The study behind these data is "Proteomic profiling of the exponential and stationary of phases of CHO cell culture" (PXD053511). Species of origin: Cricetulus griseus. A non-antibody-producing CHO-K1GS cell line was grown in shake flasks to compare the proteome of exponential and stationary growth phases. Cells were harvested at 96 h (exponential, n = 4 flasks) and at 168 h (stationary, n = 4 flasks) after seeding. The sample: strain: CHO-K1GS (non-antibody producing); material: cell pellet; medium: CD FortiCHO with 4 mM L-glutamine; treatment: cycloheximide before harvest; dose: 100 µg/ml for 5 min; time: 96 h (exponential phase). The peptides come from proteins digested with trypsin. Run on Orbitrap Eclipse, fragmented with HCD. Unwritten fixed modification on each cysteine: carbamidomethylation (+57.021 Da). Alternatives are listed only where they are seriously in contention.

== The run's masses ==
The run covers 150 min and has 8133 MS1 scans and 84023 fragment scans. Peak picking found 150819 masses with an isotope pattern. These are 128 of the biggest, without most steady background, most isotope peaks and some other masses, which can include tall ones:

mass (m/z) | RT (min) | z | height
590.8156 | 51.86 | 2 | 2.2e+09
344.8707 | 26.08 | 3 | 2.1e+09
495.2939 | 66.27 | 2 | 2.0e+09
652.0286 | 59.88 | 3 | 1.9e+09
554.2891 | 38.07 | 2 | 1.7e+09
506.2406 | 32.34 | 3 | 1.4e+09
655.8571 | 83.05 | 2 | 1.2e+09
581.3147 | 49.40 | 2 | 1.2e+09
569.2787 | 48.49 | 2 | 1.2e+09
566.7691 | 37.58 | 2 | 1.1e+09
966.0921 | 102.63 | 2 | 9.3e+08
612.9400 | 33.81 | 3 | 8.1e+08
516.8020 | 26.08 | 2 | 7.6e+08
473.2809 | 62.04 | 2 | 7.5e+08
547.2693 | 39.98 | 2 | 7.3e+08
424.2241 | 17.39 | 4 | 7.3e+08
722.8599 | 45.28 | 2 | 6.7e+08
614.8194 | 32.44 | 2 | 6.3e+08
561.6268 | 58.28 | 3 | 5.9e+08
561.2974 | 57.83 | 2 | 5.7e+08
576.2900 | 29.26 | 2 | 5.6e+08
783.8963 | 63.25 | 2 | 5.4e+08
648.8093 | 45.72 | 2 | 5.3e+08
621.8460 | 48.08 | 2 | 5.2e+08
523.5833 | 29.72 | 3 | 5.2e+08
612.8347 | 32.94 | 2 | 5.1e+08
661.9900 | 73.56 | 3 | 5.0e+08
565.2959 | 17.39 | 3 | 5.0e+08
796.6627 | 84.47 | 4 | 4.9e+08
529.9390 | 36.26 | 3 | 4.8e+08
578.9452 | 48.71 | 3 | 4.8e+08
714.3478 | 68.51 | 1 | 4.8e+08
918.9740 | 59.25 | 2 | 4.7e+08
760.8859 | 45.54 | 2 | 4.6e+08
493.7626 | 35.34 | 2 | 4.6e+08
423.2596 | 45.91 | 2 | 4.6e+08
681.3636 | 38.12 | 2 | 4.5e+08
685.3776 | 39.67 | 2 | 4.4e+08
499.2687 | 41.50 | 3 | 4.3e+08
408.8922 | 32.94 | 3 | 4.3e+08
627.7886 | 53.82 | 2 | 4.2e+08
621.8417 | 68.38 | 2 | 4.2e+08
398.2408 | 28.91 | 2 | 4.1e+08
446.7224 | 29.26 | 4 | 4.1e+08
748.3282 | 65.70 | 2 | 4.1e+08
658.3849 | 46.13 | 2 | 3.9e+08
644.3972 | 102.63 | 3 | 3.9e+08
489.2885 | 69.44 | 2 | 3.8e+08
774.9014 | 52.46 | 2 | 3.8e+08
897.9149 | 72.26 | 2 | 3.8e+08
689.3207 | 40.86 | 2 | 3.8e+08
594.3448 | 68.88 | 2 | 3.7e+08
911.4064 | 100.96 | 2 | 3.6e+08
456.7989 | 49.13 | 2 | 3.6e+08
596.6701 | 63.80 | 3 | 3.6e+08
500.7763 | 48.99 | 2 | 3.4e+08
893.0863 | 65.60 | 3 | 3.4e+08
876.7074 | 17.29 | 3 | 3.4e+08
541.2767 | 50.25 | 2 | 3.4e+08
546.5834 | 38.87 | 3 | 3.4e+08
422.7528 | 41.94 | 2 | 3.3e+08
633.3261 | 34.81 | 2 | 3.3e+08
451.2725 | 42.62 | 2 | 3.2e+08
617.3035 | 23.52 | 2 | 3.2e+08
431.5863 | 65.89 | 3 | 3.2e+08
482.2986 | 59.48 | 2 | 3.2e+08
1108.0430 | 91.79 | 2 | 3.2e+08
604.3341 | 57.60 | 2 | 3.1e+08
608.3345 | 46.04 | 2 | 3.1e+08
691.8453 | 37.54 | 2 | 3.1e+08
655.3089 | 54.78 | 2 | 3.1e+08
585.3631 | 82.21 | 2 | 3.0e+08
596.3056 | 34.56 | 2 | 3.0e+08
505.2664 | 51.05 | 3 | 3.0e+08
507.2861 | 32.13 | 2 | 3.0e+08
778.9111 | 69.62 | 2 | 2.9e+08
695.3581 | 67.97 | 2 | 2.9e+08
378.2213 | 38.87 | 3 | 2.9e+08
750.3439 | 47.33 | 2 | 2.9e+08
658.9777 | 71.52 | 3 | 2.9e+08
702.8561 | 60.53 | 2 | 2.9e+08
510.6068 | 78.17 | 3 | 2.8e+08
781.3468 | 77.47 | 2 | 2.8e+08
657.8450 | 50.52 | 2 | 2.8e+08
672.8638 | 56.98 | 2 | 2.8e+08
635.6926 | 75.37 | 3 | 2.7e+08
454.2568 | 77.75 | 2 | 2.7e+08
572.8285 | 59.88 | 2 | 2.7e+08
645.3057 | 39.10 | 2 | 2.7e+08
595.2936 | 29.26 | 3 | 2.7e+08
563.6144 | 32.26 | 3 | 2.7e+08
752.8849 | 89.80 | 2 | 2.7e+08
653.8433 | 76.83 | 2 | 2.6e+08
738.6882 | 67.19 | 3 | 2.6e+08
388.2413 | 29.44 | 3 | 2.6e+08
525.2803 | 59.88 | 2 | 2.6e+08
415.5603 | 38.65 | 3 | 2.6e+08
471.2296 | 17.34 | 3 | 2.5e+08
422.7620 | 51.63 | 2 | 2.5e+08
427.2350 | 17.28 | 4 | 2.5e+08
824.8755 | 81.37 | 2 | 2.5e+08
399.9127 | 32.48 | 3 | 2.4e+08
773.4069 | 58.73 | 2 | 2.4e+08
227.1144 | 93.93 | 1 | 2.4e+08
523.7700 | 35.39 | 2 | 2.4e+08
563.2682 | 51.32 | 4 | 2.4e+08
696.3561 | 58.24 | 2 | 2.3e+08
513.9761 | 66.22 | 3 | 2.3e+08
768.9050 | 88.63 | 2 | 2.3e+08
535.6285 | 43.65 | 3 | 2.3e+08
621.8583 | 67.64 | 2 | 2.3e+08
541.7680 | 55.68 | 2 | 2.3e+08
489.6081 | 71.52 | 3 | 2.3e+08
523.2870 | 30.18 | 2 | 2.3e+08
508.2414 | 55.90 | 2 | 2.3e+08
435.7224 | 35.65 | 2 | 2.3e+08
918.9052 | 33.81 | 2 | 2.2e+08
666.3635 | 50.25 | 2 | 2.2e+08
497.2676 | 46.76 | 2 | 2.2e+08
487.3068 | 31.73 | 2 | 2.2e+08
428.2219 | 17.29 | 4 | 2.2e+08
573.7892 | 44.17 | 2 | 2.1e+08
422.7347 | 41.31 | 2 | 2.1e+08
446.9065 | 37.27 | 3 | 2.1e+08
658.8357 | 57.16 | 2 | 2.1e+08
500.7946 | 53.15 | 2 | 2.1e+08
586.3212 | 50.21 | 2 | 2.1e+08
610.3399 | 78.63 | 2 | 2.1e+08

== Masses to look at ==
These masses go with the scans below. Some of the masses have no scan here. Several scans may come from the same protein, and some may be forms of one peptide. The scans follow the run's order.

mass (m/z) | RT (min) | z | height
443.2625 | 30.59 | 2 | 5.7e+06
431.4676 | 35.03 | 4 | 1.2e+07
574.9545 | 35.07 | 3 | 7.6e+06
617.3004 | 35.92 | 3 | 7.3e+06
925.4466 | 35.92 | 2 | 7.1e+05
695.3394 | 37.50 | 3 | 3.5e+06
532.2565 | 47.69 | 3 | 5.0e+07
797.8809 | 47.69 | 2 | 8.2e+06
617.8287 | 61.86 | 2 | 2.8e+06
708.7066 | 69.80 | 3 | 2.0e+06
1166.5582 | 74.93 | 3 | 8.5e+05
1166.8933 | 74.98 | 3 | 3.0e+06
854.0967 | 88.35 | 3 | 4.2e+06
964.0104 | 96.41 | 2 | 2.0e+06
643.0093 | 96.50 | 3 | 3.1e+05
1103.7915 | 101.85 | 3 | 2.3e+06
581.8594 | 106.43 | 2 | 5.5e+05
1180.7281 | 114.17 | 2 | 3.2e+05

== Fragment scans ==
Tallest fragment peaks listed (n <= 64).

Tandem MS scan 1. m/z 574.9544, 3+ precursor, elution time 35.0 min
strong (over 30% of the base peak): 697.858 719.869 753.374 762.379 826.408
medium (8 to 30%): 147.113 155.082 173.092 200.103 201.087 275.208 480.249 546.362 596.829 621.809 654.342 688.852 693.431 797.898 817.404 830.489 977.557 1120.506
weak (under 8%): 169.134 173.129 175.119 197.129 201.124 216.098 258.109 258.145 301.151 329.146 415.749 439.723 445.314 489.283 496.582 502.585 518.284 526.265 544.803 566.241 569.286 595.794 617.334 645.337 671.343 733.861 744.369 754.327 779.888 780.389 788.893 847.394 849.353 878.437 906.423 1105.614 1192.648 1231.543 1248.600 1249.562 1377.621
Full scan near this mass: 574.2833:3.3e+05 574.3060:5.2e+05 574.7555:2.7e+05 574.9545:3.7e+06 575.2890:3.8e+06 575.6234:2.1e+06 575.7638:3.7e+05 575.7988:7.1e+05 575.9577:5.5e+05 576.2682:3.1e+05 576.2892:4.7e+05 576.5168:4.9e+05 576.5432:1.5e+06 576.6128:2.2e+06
Ranked matches:
1. AGAESDSQFHFTGIKK | 99%
From: ATP synthase membrane subunit DAPIT, mitochondrial (Atp5mk, A0A3L7HY44)
Labelled peaks: y1 at 147.11, int(AE-CO) at 173.09, b3 at 200.10, int(AE) at 201.09, int(SQ) at 216.10, int(GAE) at 258.11, y2 at 275.21, a4 at 301.15, b4 at 329.15, y7^2 at 415.75, y4 at 445.31, y8^2 at 489.28, y9-NH3^2 at 544.80, y5 at 546.36, y10^2 at 596.83, y11-H2O^2 at 645.34, y11^2 at 654.34, y12-H2O^2 at 688.85, y6 at 693.43, y12^2 at 697.86, y13-H2O^2 at 753.37, y13^2 at 762.38, y14-H2O^2 at 788.89, y14^2 at 797.90, y15-H2O^2 at 817.40, y15^2 at 826.41, y7 at 830.49, y8 at 977.56, y9 at 1105.61, y10 at 1192.65

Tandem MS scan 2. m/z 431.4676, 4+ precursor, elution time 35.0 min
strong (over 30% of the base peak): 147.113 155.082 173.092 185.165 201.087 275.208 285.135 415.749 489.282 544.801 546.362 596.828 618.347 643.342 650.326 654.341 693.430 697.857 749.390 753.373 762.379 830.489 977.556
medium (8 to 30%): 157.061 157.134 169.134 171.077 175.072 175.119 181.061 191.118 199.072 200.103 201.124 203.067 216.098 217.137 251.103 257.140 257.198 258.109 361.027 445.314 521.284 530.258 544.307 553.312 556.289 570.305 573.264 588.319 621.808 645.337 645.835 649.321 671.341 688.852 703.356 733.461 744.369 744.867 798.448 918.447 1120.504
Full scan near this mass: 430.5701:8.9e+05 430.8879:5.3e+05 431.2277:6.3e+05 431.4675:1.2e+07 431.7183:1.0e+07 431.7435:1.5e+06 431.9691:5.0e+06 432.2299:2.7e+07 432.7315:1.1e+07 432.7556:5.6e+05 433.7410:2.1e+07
The same neutral mass as scan 1, in a different charge state and at about the same time. Recurring here: that scan's y7, y7^2, y8, y8^2, y10^2, y11^2, y12^2 and y13^2.
Ranked matches:
1. AGAESDSQFHFTGIKK | 99%
From: ATP synthase membrane subunit DAPIT, mitochondrial (Atp5mk, A0A3L7HY44)
Labelled peaks: y1 at 147.11, int(AE-CO) at 173.09, int(SD-CO) at 175.07, b3 at 200.10, int(AE) at 201.09, int(SD) at 203.07, int(SQ) at 216.10, int(FH-CO) at 257.14, y2-H2O at 257.20, int(GAE) at 258.11, y2 at 275.21, int(FH) at 285.14, y7^2 at 415.75, y4 at 445.31, y8^2 at 489.28, y9-H2O^2 at 544.31, y9-NH3^2 at 544.80, y5 at 546.36, y9^2 at 553.31, y10-NH3^2 at 588.32, y10^2 at 596.83, y11-H2O^2 at 645.34, y11-NH3^2 at 645.84, y11^2 at 654.34, y12-H2O^2 at 688.85, y6 at 693.43, y12^2 at 697.86, y13-H2O^2 at 753.37, y13^2 at 762.38, y7 at 830.49, y8 at 977.56

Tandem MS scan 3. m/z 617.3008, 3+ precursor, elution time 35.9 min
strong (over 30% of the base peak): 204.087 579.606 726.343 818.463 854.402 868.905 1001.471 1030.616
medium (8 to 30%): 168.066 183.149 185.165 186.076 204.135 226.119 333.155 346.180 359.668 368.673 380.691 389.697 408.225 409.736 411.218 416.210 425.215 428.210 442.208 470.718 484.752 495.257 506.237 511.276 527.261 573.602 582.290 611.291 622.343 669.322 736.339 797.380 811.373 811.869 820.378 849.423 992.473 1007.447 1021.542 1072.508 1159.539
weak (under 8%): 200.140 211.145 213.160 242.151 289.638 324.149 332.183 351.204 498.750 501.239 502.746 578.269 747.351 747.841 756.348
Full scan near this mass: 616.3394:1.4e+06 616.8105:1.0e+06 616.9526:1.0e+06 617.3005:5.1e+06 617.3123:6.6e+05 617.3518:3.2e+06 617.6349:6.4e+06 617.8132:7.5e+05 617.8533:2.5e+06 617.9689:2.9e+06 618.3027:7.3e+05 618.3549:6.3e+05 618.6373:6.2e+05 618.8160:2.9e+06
Ranked matches:
1. LPQQSHSAFGAGSSSGFGK | 99%
From: ATP-dependent RNA helicase DDX42 (Ddx42, G3HCV0)
Labelled peaks: a2 at 183.15, y2 at 204.14, b2 at 211.15, int(PQ) at 226.12, int(FGAG) at 333.16, b6^2 at 346.18, y3 at 351.20, b7-H2O^2 at 380.69, b7^2 at 389.70, y4 at 408.23, b8-H2O^2 at 416.21, b8^2 at 425.22, y5 at 495.26, b9^2 at 498.75, y11^2 at 501.24, b10^2 at 527.26, int(PQQSH) at 578.27, y18^3 at 579.61, y6 at 582.29, precursor-H2O^3 at 611.29, y7 at 669.32, y8 at 726.34, y16-H2O^2 at 747.35, y16-NH3^2 at 747.84, y16^2 at 756.35, y9 at 797.38, y17-H2O^2 at 811.37, y17-NH3^2 at 811.87, y17^2 at 820.38, b8 at 849.42, y10 at 854.40, y18^2 at 868.91, y11 at 1001.47, y12 at 1072.51, y13 at 1159.54

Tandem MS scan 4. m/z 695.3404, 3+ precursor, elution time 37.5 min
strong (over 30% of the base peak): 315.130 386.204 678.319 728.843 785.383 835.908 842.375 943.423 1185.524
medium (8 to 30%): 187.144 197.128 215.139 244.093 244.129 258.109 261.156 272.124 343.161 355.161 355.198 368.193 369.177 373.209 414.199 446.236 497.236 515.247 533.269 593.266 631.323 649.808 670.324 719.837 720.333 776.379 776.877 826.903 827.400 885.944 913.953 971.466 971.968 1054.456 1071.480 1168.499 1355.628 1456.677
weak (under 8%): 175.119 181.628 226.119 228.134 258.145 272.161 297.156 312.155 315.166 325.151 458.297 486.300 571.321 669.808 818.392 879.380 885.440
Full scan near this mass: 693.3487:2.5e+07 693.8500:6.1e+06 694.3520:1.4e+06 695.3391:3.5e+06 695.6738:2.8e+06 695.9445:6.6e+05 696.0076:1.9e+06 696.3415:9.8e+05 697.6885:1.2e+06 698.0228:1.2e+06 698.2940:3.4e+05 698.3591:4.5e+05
Ranked matches:
1. AADGVTLTGINQTGDHSGQNK | 99%
From: Protein kinase C and casein kinase substrate in neurons 2 (Pacsin2, A0A8C2MPA4)
Labelled peaks: int(TL-CO) at 187.14, int(TL-H2O) at 197.13, int(TL) at 215.14, int(IN) at 228.13, int(ADG) at 244.09, y2-NH3 at 244.13, b3 at 258.11, int(GVT) at 258.15, y2 at 261.16, int(DGV) at 272.12, int(LTG) at 272.16, b4 at 315.13, int(ADGV) at 343.16, int(TLTG) at 373.21, a5 at 386.20, b5 at 414.20, y4 at 446.24, b6-H2O at 497.24, b6 at 515.25, y5 at 533.27, y11^2 at 593.27, y12^2 at 649.81, y13-NH3^2 at 669.81, y6 at 670.32, y13^2 at 678.32, y14-H2O^2 at 719.84, y14-NH3^2 at 720.33, y14^2 at 728.84, b16^2 at 776.38, y15-NH3^2 at 776.88, y15^2 at 785.38, y16-H2O^2 at 826.90, y16-NH3^2 at 827.40, y16^2 at 835.91, y8 at 842.38, y17^2 at 885.44, y17^2 iso1 at 885.94, y18^2 at 913.95, y9 at 943.42, y19^2 at 971.47, y19^2 iso1 at 971.97, y10-NH3 at 1054.46, y10 at 1071.48, y11-NH3 at 1168.50, y11 at 1185.52, y13 at 1355.63, y14 at 1456.68

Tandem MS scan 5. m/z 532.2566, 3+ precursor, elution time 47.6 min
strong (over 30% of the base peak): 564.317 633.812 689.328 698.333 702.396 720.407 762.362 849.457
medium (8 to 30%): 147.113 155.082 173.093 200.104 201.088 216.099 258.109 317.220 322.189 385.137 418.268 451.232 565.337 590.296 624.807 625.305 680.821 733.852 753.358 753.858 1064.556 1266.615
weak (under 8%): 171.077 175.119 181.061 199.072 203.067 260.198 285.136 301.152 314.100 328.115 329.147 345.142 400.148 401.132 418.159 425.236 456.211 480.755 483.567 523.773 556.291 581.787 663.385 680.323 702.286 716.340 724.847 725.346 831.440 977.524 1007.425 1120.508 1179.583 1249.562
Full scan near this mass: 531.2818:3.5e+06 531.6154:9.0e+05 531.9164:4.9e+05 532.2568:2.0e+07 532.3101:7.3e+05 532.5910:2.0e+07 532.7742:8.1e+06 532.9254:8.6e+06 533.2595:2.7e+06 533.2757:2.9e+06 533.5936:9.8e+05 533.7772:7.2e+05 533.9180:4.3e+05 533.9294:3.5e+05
Against scan 2, this peptide measures about 128.09 Da lighter. Recurring here: that scan's b3 and y1. Shifted by that mass: scan 2's y4 to 317.22 (y3 here), y5 to 418.27 (y4 here), y6 to 565.34 (y5 here), y7 to 702.40 (y6 here), y8 to 849.46 (y7 here).
Ranked matches:
1. AGAESDSQFHFTGIK | 99%
From: ATP synthase membrane subunit DAPIT, mitochondrial (Atp5mk, A0A3L7HY44)
Labelled peaks: y1 at 147.11, int(AE-CO) at 173.09, b3 at 200.10, int(AE) at 201.09, int(SD) at 203.07, int(GAE) at 258.11, y2 at 260.20, int(FH) at 285.14, a4 at 301.15, y3 at 317.22, b4 at 329.15, int(SDSQ) at 418.16, y4 at 418.27, y7^2 at 425.24, y8-NH3^2 at 480.76, y9-H2O^2 at 523.77, y5 at 565.34, y10-NH3^2 at 581.79, y10^2 at 590.30, y11-H2O^2 at 624.81, y11-H2O^2 iso1 at 625.31, y11^2 at 633.81, y12-H2O^2 at 689.33, y12^2 at 698.33, y6 at 702.40, y13-H2O^2 at 724.85, y13-H2O^2 iso1 at 725.35, y13^2 at 733.85, y14-H2O^2 at 753.36, y14-H2O^2 iso1 at 753.86, y14^2 at 762.36, y7 at 849.46, y8 at 977.52, y9 at 1064.56, y10 at 1179.58, y11 at 1266.62
Probably co-isolated: TNEGVIEFR [z=2] - y1 at 175.12, b2 at 216.10, y2 at 322.19, b3 at 345.14, y3 at 451.23, y4 at 564.32, y5 at 663.39, y6 at 720.41

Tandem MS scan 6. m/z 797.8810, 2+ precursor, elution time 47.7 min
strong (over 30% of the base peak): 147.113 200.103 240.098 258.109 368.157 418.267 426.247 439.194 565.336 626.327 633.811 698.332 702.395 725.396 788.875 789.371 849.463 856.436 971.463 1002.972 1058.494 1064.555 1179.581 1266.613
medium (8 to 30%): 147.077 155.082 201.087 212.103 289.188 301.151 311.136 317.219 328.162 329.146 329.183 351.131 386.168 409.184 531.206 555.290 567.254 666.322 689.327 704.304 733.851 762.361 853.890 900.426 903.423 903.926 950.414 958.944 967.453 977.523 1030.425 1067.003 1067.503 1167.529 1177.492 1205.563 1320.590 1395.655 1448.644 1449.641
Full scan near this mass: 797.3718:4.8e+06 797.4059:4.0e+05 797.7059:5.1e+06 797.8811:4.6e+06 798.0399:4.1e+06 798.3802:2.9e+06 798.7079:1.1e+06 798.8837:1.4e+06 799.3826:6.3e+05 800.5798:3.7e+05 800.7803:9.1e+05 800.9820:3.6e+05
Same neutral mass as scan 5, in a different charge state and at about the same time. Recurring here: that scan's y8, y9, y10, y11, y11^2, y12^2, y13^2 and y14^2.
Ranked matches:
1. AGAESDSQFHFTGIK | 99%
From: ATP synthase membrane subunit DAPIT, mitochondrial (Atp5mk, A0A3L7HY44)
Labelled peaks: y1 at 147.11, b3 at 200.10, int(AE) at 201.09, int(GAE-H2O) at 240.10, int(GAE) at 258.11, a4 at 301.15, b4-H2O at 311.14, y3 at 317.22, b4 at 329.15, y4 at 418.27, b6 at 531.21, y5 at 565.34, y11^2 at 633.81, y12-H2O^2 at 689.33, y12^2 at 698.33, y6 at 702.40, y13^2 at 733.85, y14^2 at 762.36, precursor-H2O^2 at 788.88, precursor-NH3^2 at 789.37, y7 at 849.46, y8 at 977.52, b10 at 1030.43, y9 at 1064.56, b11 at 1177.49, y10 at 1179.58, y11 at 1266.61, y12 at 1395.66, b14 at 1448.64, b14 iso1 at 1449.64

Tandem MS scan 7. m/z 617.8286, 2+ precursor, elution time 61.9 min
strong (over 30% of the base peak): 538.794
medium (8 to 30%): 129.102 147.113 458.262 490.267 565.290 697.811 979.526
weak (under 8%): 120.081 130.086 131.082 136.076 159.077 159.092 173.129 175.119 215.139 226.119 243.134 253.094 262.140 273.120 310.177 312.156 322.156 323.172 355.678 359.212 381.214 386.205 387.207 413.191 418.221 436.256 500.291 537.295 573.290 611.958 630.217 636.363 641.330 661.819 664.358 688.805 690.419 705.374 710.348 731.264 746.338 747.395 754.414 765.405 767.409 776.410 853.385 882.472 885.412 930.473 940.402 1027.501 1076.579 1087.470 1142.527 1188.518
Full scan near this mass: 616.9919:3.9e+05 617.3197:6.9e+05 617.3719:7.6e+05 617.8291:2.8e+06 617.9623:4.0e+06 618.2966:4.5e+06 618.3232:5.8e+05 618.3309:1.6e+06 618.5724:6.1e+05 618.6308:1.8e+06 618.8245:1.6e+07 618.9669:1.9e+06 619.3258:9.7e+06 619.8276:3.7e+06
Ranked matches:
1. SAPPQLPSFYK | 99%
From: ATP-dependent RNA helicase DDX42 (Ddx42, G3HCV0)
Labelled peaks: imm. F at 120.08, y1-H2O at 129.10, y1-NH3 at 130.09, a2 at 131.08, imm. Y at 136.08, y1 at 147.11, b2 at 159.08, int(PQ) at 226.12, y2 at 310.18, int(PPQ) at 323.17, int(PPQL) at 436.26, y8^2 at 490.27, y9^2 at 538.79, y5 at 641.33, y6 at 754.41, y7 at 882.47, y8 at 979.53, y9 at 1076.58

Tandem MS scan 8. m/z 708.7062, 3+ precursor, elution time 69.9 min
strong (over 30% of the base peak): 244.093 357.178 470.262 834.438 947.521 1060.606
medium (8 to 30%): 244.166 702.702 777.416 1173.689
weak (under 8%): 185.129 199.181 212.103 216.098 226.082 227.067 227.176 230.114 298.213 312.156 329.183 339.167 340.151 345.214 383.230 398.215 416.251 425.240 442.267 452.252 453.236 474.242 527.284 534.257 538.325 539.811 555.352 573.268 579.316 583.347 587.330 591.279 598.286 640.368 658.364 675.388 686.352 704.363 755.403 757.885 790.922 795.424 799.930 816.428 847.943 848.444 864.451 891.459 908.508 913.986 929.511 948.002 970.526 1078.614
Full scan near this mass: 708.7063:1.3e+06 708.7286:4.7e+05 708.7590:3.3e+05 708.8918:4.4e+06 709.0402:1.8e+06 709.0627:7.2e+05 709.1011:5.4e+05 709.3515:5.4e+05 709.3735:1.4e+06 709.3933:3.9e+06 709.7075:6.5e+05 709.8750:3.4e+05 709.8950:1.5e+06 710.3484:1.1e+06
Ranked matches:
1. QTISNACGTIGLIHAIANNR | 90%
From: Ubiquitin carboxyl-terminal hydrolase (A0A8C2QH26)
Labelled peaks: b2-H2O at 212.10, b2 at 230.11, y7^2 at 398.22, y4 at 474.24, y10^2 at 539.81, y5 at 587.33, b6-NH3 at 598.29, y6 at 658.36, y13^2 at 675.39, precursor-H2O^3 at 702.70, y14^2 at 755.40, y15^2 at 790.92, y7 at 795.42, y16^2 at 847.94, y16^2 iso1 at 848.44, y17^2 at 891.46, y8 at 908.51, y18^2 at 948.00, y10 at 1078.61
Probably co-isolated: DQLLLGPTYATPK [z=2] - b2 at 244.09, y2 at 244.17, y3 at 345.21, b3 at 357.18, y4 at 416.25, b4 at 470.26, y5 at 579.32, b5 at 583.35, b6 at 640.37, y7 at 777.42, y8 at 834.44, y9 at 947.52, y10 at 1060.61, y11 at 1173.69

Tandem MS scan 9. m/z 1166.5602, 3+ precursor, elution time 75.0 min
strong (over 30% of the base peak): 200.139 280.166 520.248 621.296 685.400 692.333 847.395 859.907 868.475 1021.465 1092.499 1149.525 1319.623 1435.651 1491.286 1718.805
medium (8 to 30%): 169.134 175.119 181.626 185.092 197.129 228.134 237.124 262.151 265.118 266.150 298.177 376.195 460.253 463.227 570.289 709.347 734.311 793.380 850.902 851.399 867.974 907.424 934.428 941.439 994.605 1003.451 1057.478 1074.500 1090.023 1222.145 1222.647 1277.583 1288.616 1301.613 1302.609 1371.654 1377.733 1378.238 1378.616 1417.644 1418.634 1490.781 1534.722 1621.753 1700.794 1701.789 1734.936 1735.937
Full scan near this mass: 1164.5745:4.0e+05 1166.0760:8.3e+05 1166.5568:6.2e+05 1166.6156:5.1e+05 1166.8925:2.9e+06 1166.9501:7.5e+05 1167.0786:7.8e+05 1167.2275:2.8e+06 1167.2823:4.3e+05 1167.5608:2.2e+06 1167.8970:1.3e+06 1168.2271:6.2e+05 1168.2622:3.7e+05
Ranked matches:
1. NIPGFSSSGNISSAPVTYPSVGTQGANNTATGSNSR | 99%
From: ATP-dependent RNA helicase DDX42 (Ddx42, G3HCV0)
Labelled peaks: int(PV-CO) at 169.13, y1 at 175.12, int(PS) at 185.09, int(PV) at 197.13, a2 at 200.14, b2 at 228.13, int(TY-CO) at 237.12, y2 at 262.15, int(TY) at 265.12, int(PVT-H2O) at 280.17, int(PVT) at 298.18, y3 at 376.20, y4 at 463.23, y5 at 520.25, int(PSVGTQ) at 570.29, y6 at 621.30, y7 at 692.33, y8 at 793.38, b9 at 847.40, y18-H2O^2 at 850.90, y18-NH3^2 at 851.40, y18^2 at 859.91, y9 at 907.42, y19^2 at 941.44, y10-H2O at 1003.45, y10 at 1021.47, y11-H2O at 1074.50, y22^2 at 1090.02, y11 at 1092.50, y12 at 1149.53, y13 at 1277.58, b14-H2O at 1301.61, b14-H2O iso1 at 1302.61, b14 at 1319.62, y15-H2O at 1417.64, y15-NH3 at 1418.63, y15 at 1435.65, y16 at 1534.72, y17 at 1621.75, y18-H2O at 1700.79, y18-NH3 at 1701.79, y18 at 1718.81
Probably co-isolated: SSIQTPEPLTPTGPDLQPPTSTEQPVIPKPTSR [z=3] - y4 at 460.25, y6 at 685.40, y9 at 994.61, y16 at 1734.94

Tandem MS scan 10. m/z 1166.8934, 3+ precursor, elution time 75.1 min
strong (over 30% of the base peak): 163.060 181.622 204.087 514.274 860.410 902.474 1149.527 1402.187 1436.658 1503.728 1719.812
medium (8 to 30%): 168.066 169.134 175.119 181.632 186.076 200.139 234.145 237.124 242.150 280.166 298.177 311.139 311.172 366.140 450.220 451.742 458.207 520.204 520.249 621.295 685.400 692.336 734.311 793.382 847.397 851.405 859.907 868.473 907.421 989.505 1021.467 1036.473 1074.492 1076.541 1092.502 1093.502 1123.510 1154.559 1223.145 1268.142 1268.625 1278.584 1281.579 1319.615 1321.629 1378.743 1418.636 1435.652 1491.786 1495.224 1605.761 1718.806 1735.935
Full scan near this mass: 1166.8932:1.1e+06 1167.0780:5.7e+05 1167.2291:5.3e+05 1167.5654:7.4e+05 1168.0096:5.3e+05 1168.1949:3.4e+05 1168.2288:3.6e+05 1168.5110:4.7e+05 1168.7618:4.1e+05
Ranked matches:
1. NIPGFSSSGNISSAPVTYPSVGTQGANNTATGSNSR isolated at M+1 | 90%
From: ATP-dependent RNA helicase DDX42 (Ddx42, G3HCV0)
Labelled peaks: y1 at 175.12, a2 at 200.14, int(PVT-H2O) at 280.17, int(PVT) at 298.18, y5 at 520.25, y6 at 621.30, y7 at 692.34, y8 at 793.38, b9 at 847.40, y18^2 at 859.91, y18^2 iso1 at 860.41, y9 at 907.42, y10 at 1021.47, y11-H2O at 1074.49, y11 at 1092.50, y11 iso1 at 1093.50, y12 at 1149.53, b14 at 1319.62, y15-NH3 at 1418.64, y15 at 1435.65, y15 iso1 at 1436.66, y18 at 1718.81, y18 iso1 at 1719.81

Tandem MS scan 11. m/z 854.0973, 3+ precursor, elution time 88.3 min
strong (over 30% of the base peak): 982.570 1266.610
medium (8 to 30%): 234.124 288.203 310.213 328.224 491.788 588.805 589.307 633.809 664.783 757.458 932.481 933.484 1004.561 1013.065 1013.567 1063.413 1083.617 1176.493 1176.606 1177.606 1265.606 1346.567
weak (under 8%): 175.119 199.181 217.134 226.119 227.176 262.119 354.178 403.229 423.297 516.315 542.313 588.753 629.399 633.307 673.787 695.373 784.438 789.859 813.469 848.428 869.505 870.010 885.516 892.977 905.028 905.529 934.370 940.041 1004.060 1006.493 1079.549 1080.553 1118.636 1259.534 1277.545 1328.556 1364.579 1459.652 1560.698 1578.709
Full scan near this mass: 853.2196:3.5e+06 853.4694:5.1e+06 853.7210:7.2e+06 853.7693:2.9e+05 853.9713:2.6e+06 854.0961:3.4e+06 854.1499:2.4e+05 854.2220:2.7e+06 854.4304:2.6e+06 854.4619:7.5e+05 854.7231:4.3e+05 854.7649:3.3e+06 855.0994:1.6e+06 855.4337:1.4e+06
Ranked matches:
1. NFYNEHEEITSLTPQQLIDLR | 99%
From: ATP-dependent RNA helicase DDX42 (Ddx42, G3HCV0)
Labelled peaks: y1 at 175.12, int(LI-CO) at 199.18, int(PQ) at 226.12, int(LI) at 227.18, a2 at 234.12, b2 at 262.12, y2 at 288.20, int(PQQ) at 354.18, y3 at 403.23, y8^2 at 491.79, y4 at 516.32, y9^2 at 542.31, b9^2 at 588.75, y5 at 629.40, b11-H2O^2 at 673.79, int(PQQLID) at 695.37, y6 at 757.46, b13^2 at 789.86, precursor-NH3^3 at 848.43, y7 at 885.52, b7 at 934.37, y8 at 982.57, b8 at 1063.41, y9 at 1083.62, b9 at 1176.49, b10-H2O at 1259.53, b10 at 1277.55, b11-H2O at 1346.57, b11 at 1364.58, b12-H2O at 1459.65, b13-H2O at 1560.70, b13 at 1578.71

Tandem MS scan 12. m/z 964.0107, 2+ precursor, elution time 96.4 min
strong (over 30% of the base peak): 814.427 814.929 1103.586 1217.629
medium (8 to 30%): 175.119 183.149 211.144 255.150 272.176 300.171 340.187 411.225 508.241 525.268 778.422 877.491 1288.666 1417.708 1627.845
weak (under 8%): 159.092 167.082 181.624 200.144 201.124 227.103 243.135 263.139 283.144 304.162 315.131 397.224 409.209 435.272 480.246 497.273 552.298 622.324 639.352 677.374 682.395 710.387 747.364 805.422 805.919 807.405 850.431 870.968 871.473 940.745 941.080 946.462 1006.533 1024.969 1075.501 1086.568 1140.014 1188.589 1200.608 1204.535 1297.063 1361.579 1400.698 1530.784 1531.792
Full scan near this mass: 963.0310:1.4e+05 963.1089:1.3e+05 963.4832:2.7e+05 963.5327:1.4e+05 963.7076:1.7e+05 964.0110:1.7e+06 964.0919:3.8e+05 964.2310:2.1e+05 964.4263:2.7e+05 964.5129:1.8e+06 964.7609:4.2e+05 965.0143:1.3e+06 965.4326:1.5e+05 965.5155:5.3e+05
Ranked matches:
1. WLPLEANPEVTNQFLR | 99%
From: Ubiquitin carboxyl-terminal hydrolase (A0A8C2QH26)
Labelled peaks: imm. W at 159.09, y1 at 175.12, int(LP-CO) at 183.15, int(VT) at 201.12, int(LP) at 211.14, int(PE) at 227.10, int(LE) at 243.14, a2 at 272.18, b2 at 300.17, int(EAN) at 315.13, int(PLE) at 340.19, b3 at 397.22, int(PLEA) at 411.23, y3 at 435.27, int(PLEAN) at 525.27, y9^2 at 552.30, int(PLEANP) at 622.32, b5 at 639.35, y5 at 677.37, a6 at 682.40, b6 at 710.39, y6 at 778.42, y14-H2O^2 at 805.42, y14-NH3^2 at 805.92, b7-NH3 at 807.41, y14^2 at 814.43, y14^2 iso1 at 814.93, y15^2 at 870.97, y15^2 iso1 at 871.47, y7 at 877.49, y8 at 1006.53, y9-NH3 at 1086.57, y9 at 1103.59, y10-NH3 at 1200.61, y10 at 1217.63, y11 at 1288.67, y12 at 1417.71, y13 at 1530.78, y13 iso1 at 1531.79, y14 at 1627.85

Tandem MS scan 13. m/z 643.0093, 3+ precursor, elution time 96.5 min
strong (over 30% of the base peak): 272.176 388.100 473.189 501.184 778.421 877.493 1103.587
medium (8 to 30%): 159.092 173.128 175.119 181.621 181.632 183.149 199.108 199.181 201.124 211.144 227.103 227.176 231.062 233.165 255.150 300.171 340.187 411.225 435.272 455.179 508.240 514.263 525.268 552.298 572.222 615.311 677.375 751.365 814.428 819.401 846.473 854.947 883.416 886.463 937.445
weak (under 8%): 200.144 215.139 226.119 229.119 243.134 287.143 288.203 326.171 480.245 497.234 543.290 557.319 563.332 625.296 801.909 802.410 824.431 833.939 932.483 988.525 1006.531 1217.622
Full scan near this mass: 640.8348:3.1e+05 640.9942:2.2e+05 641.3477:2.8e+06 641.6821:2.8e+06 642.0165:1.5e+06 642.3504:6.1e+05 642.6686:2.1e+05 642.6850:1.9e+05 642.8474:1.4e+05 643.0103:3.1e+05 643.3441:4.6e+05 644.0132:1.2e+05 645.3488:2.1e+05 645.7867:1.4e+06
Same neutral mass as scan 12, at another charge and at about the same time. Shared peaks include that scan's y5, y6, y7, y8, y9, y9^2, y10 and y14^2.
Ranked matches:
1. WLPLEANPEVTNQFLR | 99%
From: Ubiquitin carboxyl-terminal hydrolase (A0A8C2QH26)
Labelled peaks: imm. W at 159.09, y1 at 175.12, a2 at 272.18, y2 at 288.20, b2 at 300.17, int(PEV) at 326.17, int(PLE) at 340.19, int(PLEA) at 411.23, y3 at 435.27, int(PLEAN) at 525.27, y9-H2O^2 at 543.29, y9^2 at 552.30, y4 at 563.33, y5 at 677.38, y6 at 778.42, y14^2 at 814.43, b7 at 824.43, y7 at 877.49, y8-H2O at 988.53, y8 at 1006.53, y9 at 1103.59, y10 at 1217.62

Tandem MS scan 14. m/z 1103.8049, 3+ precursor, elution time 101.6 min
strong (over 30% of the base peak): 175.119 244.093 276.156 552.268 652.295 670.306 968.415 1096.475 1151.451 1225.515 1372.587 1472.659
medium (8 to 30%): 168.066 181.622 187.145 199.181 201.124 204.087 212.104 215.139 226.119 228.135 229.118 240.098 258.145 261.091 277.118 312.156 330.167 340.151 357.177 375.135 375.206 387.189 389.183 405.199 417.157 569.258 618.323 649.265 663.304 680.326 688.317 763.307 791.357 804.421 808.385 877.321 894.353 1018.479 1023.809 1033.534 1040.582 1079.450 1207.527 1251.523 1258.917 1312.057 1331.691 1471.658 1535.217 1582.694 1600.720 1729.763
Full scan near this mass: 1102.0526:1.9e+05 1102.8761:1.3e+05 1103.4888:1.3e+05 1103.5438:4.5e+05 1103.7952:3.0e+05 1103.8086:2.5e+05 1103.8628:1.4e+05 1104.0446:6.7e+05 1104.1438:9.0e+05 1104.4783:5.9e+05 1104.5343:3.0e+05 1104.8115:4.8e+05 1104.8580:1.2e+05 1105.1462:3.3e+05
Ranked matches:
1. ELDQTTPQYMENMEQVFEQCQQFEEK | 90%
From: Protein kinase C and casein kinase substrate in neurons 2 (Pacsin2, A0A8C2MPA4)
Labelled peaks: int(LD-CO) at 201.12, a2 at 215.14, int(PQ) at 226.12, int(QV) at 228.14, int(LD) at 229.12, int(DQ) at 244.09, y2-H2O at 258.15, int(ME) at 261.09, y2 at 276.16, int(FE) at 277.12, a3 at 330.17, b3-H2O at 340.15, int(LDQ) at 357.18, int(MEN) at 375.14, int(QVF) at 375.21, y3-H2O at 387.19, int(PQY) at 389.18, y3 at 405.20, int(QCQ) at 417.16, y4 at 552.27, b5-H2O at 569.26, int(PQYME) at 649.27, y5-NH3 at 663.30, b6-H2O at 670.31, y5 at 680.33, b6 at 688.32, int(PQYMEN) at 763.31, y6-NH3 at 791.36, y6 at 808.39, y7 at 968.42, y8-NH3 at 1079.45, y8 at 1096.48, b10 at 1207.53, y9 at 1225.52, y10 at 1372.59, y11 at 1471.66, y11 iso1 at 1472.66, y12-NH3 at 1582.69

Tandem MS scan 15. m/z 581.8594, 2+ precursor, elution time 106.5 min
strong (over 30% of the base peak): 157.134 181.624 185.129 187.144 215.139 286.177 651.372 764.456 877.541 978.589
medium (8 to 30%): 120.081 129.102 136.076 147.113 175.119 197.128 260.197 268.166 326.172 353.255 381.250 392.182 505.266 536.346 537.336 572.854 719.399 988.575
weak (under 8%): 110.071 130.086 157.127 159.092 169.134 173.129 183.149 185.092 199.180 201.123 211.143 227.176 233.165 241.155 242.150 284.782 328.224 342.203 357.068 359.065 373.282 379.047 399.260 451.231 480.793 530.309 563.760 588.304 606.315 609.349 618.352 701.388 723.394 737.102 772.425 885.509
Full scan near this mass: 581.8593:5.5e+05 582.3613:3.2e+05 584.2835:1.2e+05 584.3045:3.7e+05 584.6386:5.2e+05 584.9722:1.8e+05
Ranked matches:
1. ALTLLDYLLK | 50%
2. ALTLLDYLIK | 50%
The sequence fits with Ile and with Leu.
From: Spermatogenesis-associated protein 20 (I79_007773, G3HBE5)
Labelled peaks under the best match: y1-H2O at 129.10, y1-NH3 at 130.09, imm. Y at 136.08, y1 at 147.11, a2 at 157.13, b2 at 185.13, int(LT-CO) at 187.14, int(LT-H2O) at 197.13, int(LL-CO) at 199.18, int(LT) at 215.14, int(LL) at 227.18, y2 at 260.20, b3-H2O at 268.17, b3 at 286.18, int(LTL) at 328.22, int(LLD) at 342.20, y3 at 373.28, b4-H2O at 381.25, int(LDY) at 392.18, b4 at 399.26, y8-H2O^2 at 480.79, int(LLDY) at 505.27, y4 at 536.35, y9-H2O^2 at 537.34, precursor-H2O^2 at 572.85, y5 at 651.37, y6 at 764.46, b7-H2O at 772.43, y7 at 877.54, b8-H2O at 885.51, y8 at 978.59

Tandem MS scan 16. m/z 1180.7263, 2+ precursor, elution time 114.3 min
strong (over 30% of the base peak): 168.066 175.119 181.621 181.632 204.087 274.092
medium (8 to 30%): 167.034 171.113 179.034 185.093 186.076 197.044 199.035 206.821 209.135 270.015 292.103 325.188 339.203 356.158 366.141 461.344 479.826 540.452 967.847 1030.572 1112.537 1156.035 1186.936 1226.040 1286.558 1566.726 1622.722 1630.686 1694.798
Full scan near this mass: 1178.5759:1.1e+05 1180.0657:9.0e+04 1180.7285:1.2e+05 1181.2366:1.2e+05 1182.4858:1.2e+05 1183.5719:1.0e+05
Ranked matches: none found

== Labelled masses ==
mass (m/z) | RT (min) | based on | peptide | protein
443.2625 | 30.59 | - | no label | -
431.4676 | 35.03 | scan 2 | AGAESDSQFHFTGIKK | Atp5mk
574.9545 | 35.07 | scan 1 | AGAESDSQFHFTGIKK | Atp5mk
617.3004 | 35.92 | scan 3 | LPQQSHSAFGAGSSSGFGK | Ddx42
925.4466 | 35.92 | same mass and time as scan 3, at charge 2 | LPQQSHSAFGAGSSSGFGK | Ddx42
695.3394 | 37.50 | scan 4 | AADGVTLTGINQTGDHSGQNK | Pacsin2
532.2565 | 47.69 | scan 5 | AGAESDSQFHFTGIK | Atp5mk
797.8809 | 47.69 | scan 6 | AGAESDSQFHFTGIK | Atp5mk
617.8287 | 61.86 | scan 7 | SAPPQLPSFYK | Ddx42
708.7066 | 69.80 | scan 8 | QTISNACGTIGLIHAIANNR | Ubiquitin carboxyl-terminal hydrolase (A0A8C2QH26)
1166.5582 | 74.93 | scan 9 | NIPGFSSSGNISSAPVTYPSVGTQGANNTATGSNSR | Ddx42
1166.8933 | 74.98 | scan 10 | NIPGFSSSGNISSAPVTYPSVGTQGANNTATGSNSR isolated at M+1 | Ddx42
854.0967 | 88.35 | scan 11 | NFYNEHEEITSLTPQQLIDLR | Ddx42
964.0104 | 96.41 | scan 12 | WLPLEANPEVTNQFLR | Ubiquitin carboxyl-terminal hydrolase (A0A8C2QH26)
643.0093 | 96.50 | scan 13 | WLPLEANPEVTNQFLR | Ubiquitin carboxyl-terminal hydrolase (A0A8C2QH26)
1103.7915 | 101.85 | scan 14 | ELDQTTPQYMENMEQVFEQCQQFEEK | Pacsin2
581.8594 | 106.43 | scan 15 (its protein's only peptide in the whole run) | ALTLLDYLLK (I or L uncertain) | Spermatogenesis-associated protein 20 (G3HBE5) (rests on one peptide)
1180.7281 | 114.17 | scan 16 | no label | -

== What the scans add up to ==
- Scans 1, 2, 5 and 6: 2 peptides of ATP synthase membrane subunit DAPIT, mitochondrial (Atp5mk, A0A3L7HY44). These scans cover residues 2-17 of its 58 residues.
- Scans 3, 7, 9, 10 and 11: 4 peptides of ATP-dependent RNA helicase DDX42 (Ddx42, G3HCV0). These scans cover residues 31-60, 215-235 and 762-797 of its 928 residues.
- Scans 4 and 14: 2 peptides of Protein kinase C and casein kinase substrate in neurons 2 (Pacsin2, A0A8C2MPA4). These scans cover residues 214-239 and 320-340 of its 485 residues.
- Scans 8, 12 and 13: 2 peptides of Ubiquitin carboxyl-terminal hydrolase (A0A8C2QH26). These scans cover residues 6-21 and 89-108 of its 230 residues.